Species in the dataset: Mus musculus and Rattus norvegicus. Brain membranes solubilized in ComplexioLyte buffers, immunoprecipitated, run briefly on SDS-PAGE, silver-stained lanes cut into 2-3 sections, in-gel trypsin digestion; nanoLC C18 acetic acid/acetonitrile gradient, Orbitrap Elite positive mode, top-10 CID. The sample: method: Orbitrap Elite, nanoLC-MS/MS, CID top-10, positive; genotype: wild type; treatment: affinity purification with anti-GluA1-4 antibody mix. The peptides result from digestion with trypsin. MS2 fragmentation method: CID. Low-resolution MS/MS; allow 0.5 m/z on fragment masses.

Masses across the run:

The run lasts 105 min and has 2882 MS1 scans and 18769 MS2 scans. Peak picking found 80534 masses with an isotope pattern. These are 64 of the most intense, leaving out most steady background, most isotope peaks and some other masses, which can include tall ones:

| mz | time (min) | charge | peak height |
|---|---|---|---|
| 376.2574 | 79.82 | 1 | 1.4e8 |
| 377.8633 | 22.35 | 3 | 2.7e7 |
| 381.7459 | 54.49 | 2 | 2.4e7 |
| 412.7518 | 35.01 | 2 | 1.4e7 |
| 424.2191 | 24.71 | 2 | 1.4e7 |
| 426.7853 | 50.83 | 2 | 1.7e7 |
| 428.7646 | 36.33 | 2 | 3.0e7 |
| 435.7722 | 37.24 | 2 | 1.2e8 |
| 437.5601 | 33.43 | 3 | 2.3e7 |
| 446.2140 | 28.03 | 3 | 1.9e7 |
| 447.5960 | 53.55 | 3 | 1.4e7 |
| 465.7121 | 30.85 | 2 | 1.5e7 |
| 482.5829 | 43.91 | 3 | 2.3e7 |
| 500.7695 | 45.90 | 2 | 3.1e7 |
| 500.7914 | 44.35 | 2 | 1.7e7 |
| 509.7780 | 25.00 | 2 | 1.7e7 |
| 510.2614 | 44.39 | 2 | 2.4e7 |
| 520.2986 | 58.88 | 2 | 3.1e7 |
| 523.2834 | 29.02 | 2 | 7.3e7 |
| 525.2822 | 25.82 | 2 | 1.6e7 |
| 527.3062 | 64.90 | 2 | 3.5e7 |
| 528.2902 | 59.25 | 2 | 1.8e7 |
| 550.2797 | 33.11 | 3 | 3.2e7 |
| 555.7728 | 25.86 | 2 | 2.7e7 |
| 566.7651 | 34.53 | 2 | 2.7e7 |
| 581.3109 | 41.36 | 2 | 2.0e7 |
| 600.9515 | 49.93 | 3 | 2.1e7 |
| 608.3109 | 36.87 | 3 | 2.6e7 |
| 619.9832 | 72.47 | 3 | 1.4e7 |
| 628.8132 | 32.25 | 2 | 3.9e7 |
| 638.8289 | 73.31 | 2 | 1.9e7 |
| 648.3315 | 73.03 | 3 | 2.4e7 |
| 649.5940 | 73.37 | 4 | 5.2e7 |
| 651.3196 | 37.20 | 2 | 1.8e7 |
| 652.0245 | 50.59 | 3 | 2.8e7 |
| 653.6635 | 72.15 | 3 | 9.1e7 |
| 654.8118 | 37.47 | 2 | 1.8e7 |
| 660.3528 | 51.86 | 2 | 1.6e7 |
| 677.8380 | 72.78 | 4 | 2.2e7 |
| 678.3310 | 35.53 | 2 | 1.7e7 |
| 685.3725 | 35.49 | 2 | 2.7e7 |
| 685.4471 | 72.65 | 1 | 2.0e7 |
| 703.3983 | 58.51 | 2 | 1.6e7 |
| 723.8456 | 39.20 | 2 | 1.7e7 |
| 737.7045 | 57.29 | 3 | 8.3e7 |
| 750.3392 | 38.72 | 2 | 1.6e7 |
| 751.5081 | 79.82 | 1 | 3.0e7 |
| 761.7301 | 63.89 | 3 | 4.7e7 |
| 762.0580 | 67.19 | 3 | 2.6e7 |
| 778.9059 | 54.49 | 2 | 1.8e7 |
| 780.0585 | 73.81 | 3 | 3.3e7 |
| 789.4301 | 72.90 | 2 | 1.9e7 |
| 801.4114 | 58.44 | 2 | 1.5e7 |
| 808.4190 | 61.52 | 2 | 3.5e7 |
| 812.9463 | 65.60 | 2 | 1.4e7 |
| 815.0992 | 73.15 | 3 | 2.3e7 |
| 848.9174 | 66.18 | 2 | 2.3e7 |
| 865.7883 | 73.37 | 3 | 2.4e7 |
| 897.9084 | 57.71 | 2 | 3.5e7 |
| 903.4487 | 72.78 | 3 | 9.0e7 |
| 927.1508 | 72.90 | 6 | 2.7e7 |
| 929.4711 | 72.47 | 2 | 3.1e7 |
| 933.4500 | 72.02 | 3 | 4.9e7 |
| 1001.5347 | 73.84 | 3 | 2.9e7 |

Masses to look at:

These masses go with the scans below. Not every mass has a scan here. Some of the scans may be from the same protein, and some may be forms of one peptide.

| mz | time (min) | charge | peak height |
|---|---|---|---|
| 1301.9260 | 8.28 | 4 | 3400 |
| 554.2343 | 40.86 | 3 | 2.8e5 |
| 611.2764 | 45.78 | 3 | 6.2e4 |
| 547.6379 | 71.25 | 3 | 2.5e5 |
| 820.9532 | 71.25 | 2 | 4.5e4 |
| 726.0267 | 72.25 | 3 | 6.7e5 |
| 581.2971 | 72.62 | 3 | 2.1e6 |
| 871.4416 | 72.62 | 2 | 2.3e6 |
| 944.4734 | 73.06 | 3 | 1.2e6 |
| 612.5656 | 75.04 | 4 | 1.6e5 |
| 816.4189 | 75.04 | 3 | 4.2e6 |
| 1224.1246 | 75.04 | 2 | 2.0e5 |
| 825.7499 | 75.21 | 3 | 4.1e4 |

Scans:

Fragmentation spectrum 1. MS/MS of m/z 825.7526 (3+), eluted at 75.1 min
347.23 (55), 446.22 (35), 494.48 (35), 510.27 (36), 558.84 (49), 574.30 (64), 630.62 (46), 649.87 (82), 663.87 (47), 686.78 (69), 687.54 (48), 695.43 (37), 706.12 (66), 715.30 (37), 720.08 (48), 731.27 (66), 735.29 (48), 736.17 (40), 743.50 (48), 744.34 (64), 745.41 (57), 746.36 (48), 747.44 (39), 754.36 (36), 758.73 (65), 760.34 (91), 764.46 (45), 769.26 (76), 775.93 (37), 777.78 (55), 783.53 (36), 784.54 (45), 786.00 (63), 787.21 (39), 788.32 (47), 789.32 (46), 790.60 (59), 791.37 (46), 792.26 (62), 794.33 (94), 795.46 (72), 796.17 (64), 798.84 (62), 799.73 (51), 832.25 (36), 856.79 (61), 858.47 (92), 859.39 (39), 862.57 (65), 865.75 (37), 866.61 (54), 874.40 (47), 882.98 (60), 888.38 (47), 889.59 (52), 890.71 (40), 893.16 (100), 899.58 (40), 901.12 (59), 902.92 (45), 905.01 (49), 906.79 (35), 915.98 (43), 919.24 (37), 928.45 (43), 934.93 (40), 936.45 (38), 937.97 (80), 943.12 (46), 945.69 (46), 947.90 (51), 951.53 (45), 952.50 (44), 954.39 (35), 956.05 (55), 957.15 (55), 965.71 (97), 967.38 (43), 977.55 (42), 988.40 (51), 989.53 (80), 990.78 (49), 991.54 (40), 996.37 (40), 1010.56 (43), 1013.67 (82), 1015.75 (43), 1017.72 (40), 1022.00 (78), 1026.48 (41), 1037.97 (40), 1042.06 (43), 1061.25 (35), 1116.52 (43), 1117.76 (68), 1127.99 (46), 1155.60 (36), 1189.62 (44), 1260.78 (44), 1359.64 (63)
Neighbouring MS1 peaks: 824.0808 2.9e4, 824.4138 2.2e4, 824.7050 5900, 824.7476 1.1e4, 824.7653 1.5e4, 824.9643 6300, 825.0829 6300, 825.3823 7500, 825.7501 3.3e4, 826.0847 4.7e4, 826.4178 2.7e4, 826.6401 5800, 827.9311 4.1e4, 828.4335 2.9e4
Matched peaks:
347.23 y3+ +TAR
446.22 y4+ +V
574.30 y5+ +Q
760.34 y6+ +W
874.40 y7+ +N
988.40 y8+ +N
1116.52 y9+ +Q
965.71 y17++
1022.00 y18++ +L
989.53 b9+
1189.62 b11+ +EA
1359.64 b13+ +AV
951.53 b17++
1015.75 b18++ +Q
744.34 b14++ or y13++
858.47 b8+ or b16++
Proposed peptide: (fo)-GFSILQAIMEAAVQNNWQVTAR
ID confidence: 0.45
Competing matches: GFS(fo)ILQAIMEAAVQNNWQVTAR - 0.45
Localization is not certain.
Protein: Glutamate receptor 3 (Gria3, Q9Z2W9)

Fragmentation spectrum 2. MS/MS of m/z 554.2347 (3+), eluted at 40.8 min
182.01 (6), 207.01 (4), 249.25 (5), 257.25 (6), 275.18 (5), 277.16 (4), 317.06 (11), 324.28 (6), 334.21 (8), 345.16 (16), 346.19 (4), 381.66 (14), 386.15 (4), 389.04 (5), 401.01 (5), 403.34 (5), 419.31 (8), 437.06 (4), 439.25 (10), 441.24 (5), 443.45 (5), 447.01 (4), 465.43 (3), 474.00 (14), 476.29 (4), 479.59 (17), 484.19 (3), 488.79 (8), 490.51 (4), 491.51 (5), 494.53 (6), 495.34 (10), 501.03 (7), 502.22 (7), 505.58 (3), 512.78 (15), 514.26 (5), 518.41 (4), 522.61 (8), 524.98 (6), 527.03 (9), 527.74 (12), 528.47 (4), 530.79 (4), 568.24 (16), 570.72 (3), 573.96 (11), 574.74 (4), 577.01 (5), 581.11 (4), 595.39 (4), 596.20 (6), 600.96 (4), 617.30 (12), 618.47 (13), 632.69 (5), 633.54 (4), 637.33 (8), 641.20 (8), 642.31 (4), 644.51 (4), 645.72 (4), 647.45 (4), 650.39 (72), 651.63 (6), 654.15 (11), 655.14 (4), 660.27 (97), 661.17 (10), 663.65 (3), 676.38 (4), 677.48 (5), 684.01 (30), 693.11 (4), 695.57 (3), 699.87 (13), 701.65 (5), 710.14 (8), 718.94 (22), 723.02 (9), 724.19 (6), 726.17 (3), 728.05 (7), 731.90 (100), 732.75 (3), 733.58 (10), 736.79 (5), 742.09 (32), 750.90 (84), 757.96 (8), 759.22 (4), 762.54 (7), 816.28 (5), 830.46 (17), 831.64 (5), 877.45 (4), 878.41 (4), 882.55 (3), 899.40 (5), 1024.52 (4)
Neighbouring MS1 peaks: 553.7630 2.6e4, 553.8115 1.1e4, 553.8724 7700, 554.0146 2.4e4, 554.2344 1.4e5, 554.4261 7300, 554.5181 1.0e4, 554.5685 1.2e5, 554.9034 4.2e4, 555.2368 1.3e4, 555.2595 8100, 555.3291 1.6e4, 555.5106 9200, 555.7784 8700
Matched peaks:
275.18 y2+ +QK
403.34 y3+ +K
647.45 y5+ +DE
381.66 y6++ +D
877.45 y7+ +D
439.25 y7++
1024.52 y8+ +F
512.78 y8++
637.33 b4+
899.40 b6+ +FD
757.96 b11++
Proposed peptide: (fo)-WYMQFDDDEKQK
ID confidence: 0.40
Protein: AP-2 complex subunit sigma (Ap2s1, P62743), if the peptide is right

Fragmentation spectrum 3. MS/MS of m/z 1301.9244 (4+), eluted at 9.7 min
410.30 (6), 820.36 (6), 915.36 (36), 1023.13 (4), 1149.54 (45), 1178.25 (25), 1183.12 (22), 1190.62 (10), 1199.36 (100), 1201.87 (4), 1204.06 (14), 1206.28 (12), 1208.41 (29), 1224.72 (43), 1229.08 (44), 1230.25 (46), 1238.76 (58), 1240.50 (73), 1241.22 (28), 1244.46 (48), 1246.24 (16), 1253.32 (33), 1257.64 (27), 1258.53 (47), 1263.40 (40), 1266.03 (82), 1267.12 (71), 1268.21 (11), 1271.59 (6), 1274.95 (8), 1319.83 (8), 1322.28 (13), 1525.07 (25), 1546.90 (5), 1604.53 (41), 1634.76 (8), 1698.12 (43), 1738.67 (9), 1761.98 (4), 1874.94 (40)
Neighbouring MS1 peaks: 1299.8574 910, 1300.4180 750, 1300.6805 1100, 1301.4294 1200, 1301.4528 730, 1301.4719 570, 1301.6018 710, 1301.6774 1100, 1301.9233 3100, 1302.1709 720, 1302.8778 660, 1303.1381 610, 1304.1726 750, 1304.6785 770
Matched peaks: none
Proposed peptide: unknown

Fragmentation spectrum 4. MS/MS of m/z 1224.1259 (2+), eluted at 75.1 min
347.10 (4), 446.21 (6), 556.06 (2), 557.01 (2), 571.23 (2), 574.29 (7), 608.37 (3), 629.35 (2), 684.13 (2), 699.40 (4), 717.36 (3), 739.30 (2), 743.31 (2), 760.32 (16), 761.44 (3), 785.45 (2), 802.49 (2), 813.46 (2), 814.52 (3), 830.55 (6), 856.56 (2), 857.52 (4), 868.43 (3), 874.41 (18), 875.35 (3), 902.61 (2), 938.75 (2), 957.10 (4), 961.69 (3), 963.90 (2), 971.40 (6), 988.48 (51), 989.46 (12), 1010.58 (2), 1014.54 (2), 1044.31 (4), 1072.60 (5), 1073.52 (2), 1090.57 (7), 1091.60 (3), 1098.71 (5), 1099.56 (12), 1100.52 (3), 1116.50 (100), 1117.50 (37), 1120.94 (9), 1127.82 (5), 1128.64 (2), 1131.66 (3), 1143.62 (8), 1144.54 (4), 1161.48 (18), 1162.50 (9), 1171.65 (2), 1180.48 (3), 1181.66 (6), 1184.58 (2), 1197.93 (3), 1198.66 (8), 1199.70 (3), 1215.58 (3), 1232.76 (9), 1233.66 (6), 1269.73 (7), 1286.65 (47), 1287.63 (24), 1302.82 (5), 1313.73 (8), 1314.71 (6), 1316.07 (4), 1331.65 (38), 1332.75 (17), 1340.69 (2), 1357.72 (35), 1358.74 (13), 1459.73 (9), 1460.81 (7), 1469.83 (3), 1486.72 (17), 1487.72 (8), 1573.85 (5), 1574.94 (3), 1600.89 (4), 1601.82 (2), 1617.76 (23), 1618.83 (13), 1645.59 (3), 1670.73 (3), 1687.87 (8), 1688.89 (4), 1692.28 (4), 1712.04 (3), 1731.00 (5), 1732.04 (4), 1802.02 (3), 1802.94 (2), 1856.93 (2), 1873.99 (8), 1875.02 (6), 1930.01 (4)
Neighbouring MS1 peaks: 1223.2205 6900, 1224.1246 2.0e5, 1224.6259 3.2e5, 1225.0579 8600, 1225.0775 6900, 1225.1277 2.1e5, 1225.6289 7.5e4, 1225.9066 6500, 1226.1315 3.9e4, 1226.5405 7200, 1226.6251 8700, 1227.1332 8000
Matched peaks:
347.10 y3+ +TAR
446.21 y4+ +V
574.29 y5+ +Q
760.32 y6+ +W
874.41 y7+ +N
988.48 y8+ +N
1116.50 y9+ +Q
1286.65 y11+ +AV
1357.72 y12+ +A
1486.72 y13+ +E
1617.76 y14+ +M
1802.02 y16+ +AI
1930.01 y17+ +Q
717.36 b7+
830.55 b8+ +I
1090.57 b10+ +ME
1161.48 b11+ +A
1232.76 b12+ +A
1331.65 b13+ +V
1459.73 b14+ +Q
1573.85 b15+ +N
1687.87 b16+ +N
1873.99 b17+ +W
971.40 y8-NH3+
1099.56 y9-NH3+
1198.66 y10-NH3+
1340.69 y12-NH3+
629.35 b6-NH3+
699.40 b7-H2O+
813.46 b8-NH3+
1072.60 b10-H2O+
1143.62 b11-H2O+
1313.73 b13-H2O+
1670.73 b16-NH3+
1856.93 b17-NH3+
802.49 a8+
761.44 y6+ isotope
875.35 y7+ isotope
989.46 y8+ isotope
1091.60 b10+ isotope
1100.52 y9-NH3+ isotope
1117.50 y9+ isotope
1162.50 b11+ isotope
1199.70 y10-NH3+ isotope
1233.66 b12+ isotope
1287.63 y11+ isotope
1332.75 b13+ isotope
1358.74 y12+ isotope
1460.81 b14+ isotope
1487.72 y13+ isotope
1574.94 b15+ isotope
1618.83 y14+ isotope
1688.89 b16+ isotope
1802.94 y16+ isotope
1875.02 b17+ isotope
Proposed peptide: GFSILQAIMEAAVQNNWQVTAR
ID confidence: 0.99
Protein: Glutamate receptor 3 (Gria3, Q9Z2W9)

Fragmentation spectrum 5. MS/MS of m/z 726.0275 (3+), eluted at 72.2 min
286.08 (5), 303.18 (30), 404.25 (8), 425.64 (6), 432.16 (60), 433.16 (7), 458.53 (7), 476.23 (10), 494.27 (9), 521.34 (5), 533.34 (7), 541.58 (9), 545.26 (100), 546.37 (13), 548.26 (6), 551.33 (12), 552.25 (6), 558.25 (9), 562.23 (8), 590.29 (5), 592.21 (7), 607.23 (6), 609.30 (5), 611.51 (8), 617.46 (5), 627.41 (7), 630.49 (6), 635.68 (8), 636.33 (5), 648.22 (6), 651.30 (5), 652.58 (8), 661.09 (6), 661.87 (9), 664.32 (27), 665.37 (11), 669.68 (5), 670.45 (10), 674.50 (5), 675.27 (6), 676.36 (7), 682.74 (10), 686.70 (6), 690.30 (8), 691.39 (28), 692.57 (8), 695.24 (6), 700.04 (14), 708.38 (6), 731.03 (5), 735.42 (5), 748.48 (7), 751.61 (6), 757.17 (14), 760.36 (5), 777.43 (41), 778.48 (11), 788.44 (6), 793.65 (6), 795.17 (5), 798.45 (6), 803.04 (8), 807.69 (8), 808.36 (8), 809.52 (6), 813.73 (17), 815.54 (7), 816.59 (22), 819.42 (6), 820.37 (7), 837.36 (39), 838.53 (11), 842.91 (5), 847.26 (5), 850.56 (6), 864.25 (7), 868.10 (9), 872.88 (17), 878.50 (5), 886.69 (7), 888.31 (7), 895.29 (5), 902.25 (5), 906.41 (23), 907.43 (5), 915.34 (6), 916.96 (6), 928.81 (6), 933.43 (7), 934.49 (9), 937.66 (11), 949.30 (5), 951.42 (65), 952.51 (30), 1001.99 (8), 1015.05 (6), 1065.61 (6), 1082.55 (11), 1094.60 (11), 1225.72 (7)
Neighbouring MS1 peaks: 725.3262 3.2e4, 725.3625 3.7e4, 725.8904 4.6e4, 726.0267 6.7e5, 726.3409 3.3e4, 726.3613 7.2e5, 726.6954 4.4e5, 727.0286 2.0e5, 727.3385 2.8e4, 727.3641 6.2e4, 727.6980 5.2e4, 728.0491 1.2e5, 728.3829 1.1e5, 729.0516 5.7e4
Matched peaks:
303.18 y2+ +QR
432.16 y3+ +E
545.26 y4+ +I
708.38 y5+ +Y
837.36 y6+ +E
951.42 y7+ +N
476.23 y7++
1082.55 y8+ +M
592.21 y9++ +T
635.68 y10++ +S
757.17 y12++ +LE
813.73 y13++ +L
404.25 b4+
551.33 b5+ +F
664.32 b6+ +L
777.43 b7+ +L
906.41 b8+ +E
1094.60 b10+ +ST
1225.72 b11+ +M
670.45 b12++ +N
816.59 b14++ +EY
872.88 b15++ +I
937.66 b16++ +E
286.08 y2-NH3+
690.30 y5-H2O+
820.37 y6-NH3+
933.43 y7-H2O+
934.49 y7-NH3+
691.39 y11-H2O++ or y5-NH3+
433.16 y3+ isotope
546.37 y4+ isotope
552.25 b5+ isotope
665.37 b6+ isotope
778.48 b7+ isotope
838.53 y6+ isotope
907.43 b8+ isotope
952.51 y7+ isotope
Proposed peptide: GKFAFLLESTMNEYIEQR
ID confidence: 0.99
Protein: Glutamate receptor 3 (Gria3, Q9Z2W9) (or a close relative)

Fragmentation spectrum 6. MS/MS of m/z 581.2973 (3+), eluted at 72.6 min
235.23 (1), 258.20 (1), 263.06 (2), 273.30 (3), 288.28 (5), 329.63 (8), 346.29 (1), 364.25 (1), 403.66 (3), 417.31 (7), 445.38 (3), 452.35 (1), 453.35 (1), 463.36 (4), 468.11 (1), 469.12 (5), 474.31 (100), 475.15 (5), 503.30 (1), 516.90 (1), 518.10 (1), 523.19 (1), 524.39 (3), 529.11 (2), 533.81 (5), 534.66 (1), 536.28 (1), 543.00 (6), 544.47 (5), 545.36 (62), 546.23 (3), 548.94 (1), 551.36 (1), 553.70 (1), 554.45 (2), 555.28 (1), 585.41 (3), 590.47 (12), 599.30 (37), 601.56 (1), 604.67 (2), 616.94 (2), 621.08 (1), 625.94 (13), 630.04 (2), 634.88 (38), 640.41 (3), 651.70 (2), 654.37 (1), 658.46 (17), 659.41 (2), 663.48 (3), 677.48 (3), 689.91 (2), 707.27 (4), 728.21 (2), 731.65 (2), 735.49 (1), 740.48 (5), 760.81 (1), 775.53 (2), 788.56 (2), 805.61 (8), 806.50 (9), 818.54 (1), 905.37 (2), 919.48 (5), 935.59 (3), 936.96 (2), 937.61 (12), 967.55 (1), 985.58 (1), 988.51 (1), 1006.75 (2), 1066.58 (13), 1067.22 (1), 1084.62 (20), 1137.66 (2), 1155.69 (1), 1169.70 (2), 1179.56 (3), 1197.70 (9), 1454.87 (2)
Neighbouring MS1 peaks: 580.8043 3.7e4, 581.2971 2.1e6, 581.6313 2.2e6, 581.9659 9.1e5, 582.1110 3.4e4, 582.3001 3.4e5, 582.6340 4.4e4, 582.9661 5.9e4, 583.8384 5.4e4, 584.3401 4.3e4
Matched peaks:
288.28 y2+ +IR
417.31 y3+ +E
474.31 y4+ +G
545.36 y5+ +A
273.30 y5++
658.46 y6+ +L
805.61 y7+ +F
689.91 y12++
740.48 y13++ +T
463.36 b4+
677.48 b6+ +VD
806.50 b7+ +E
937.61 b8+ +M
1084.62 b9+ +F
543.00 b9++
1197.70 b10+ +L
599.30 b10++
634.88 b11++ +A
663.48 b12++ +G
524.39 y9-H2O++
731.65 y13-H2O++
445.38 b4-H2O+
544.47 b5-H2O+
1066.58 b9-H2O+
590.47 b10-H2O++
625.94 b11-H2O++
475.15 y4+ isotope
546.23 y5+ isotope
Proposed peptide: VYTVVDEMFLAGEIR
ID confidence: 0.99
Protein: AP-2 complex subunit sigma (Ap2s1, P62743)

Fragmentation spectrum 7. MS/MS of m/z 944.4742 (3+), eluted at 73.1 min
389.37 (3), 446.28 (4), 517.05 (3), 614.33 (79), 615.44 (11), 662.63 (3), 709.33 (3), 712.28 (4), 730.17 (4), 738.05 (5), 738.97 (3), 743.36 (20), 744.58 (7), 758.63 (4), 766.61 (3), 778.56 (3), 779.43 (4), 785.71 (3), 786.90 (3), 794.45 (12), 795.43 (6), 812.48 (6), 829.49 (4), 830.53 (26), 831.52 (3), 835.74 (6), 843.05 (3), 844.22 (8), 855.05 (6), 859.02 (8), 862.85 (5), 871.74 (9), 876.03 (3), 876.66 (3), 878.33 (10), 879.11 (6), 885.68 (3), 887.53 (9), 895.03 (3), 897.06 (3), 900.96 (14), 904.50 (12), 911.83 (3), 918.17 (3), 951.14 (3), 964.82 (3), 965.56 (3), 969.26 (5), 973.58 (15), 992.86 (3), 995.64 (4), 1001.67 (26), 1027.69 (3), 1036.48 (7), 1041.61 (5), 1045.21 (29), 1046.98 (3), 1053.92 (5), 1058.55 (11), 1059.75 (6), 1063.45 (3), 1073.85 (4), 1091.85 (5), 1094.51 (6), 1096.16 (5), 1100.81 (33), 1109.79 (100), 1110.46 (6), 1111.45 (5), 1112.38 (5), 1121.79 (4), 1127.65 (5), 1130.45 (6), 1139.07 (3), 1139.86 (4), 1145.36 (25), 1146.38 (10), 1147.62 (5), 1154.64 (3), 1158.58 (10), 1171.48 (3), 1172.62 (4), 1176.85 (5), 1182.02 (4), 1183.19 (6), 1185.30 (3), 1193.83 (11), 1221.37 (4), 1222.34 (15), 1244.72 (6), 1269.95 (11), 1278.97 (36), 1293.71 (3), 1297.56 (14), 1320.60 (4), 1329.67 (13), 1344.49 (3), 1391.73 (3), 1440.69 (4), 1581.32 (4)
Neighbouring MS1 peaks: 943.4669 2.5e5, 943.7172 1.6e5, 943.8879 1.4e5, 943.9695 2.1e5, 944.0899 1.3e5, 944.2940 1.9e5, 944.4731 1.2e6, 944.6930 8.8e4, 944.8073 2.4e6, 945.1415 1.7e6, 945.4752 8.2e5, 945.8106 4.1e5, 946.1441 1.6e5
Matched peaks:
389.37 y3+ +LTR
446.28 y4+ +G
614.33 y6+ +PA
743.36 y7+ +E
830.53 y8+ +S
1058.55 y10+ +LD
1145.36 y11+ +S
1244.72 y12+ +V
1391.73 y13+ +F
1297.56 y26++
965.56 b10+
1094.51 b11+ +E
1293.71 b14+ +GAA
1440.69 b15+ +F
794.45 b16++ +F
887.53 b18++ +VS
1001.67 b20++ +LD
1045.21 b21++ +S
1109.79 b22++ +E
1193.83 b24++ +PA
1222.34 b25++ +G
1278.97 b26++ +L
878.33 b18-H2O++
1100.81 b22-H2O++
615.44 y6+ isotope
831.52 y8+ isotope
1146.38 y11+ isotope
Proposed peptide: THAATALEAVEGAAFFVSLDSEPAGLTR
ID confidence: 0.99
Protein: Palmitoyl thioesterase CPT1C (Cpt1c, Q8BGD5)

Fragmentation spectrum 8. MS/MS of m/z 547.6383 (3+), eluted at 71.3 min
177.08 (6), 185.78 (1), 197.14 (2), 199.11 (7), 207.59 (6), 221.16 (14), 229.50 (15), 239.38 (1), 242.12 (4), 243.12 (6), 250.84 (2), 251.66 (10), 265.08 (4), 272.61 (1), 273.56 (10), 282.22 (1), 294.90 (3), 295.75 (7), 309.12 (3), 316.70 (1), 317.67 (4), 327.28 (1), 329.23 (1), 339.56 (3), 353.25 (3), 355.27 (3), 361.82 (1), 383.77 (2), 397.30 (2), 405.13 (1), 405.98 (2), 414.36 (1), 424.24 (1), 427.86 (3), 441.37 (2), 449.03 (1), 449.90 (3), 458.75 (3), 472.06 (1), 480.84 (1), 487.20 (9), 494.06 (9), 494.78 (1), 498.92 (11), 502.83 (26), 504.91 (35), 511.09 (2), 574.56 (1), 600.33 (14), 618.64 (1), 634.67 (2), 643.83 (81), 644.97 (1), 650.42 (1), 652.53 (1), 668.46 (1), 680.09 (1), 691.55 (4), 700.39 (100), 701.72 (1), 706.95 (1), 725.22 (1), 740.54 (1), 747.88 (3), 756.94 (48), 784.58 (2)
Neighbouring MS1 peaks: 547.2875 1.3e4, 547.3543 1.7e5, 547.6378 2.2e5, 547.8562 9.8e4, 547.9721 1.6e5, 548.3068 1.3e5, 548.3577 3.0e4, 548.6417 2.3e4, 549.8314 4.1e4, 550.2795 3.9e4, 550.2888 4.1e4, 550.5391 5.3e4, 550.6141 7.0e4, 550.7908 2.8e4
Matched peaks:
295.75 y4++
458.75 y6++ +YY
487.20 y7++ +G
600.33 y9++ +LL
643.83 y10++ +S
700.39 y11++ +L
756.94 y12++ +I
504.91 y12+++
242.12 b3+ +GAI
355.27 b4+ +L
Proposed peptide: GAILSLLGYYKWEK
ID confidence: 0.99
Protein: Glutamate receptor 3 (Gria3, Q9Z2W9)

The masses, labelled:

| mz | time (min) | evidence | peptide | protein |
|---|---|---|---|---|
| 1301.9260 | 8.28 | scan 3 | unknown | - |
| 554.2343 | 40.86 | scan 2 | (fo)-WYMQFDDDEKQK (only a guess) | Ap2s1, if the peptide is right |
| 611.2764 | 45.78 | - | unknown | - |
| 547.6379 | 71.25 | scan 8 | GAILSLLGYYKWEK | Gria3 |
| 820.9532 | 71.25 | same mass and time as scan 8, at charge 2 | GAILSLLGYYKWEK | Gria3 |
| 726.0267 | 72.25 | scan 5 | GKFAFLLESTMNEYIEQR | Gria3 (or a close relative) |
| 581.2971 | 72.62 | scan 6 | VYTVVDEMFLAGEIR | Ap2s1 |
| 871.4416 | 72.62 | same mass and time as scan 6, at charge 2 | VYTVVDEMFLAGEIR | Ap2s1 |
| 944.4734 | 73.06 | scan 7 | THAATALEAVEGAAFFVSLDSEPAGLTR | Cpt1c |
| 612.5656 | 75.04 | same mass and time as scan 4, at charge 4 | GFSILQAIMEAAVQNNWQVTAR | Gria3 |
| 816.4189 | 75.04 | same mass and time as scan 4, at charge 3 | GFSILQAIMEAAVQNNWQVTAR | Gria3 |
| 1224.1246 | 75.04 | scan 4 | GFSILQAIMEAAVQNNWQVTAR | Gria3 |
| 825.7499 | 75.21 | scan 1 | (fo)-GFSILQAIMEAAVQNNWQVTAR (site uncertain) | Gria3 |

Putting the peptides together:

- Scans 1, 4, 5 and 8: 3 peptides of Glutamate receptor 3 (Gria3, Q9Z2W9). These scans cover residues 141-154, 164-185 and 724-741 of its 888 residues. 1 of the peptides could also come from a close relative.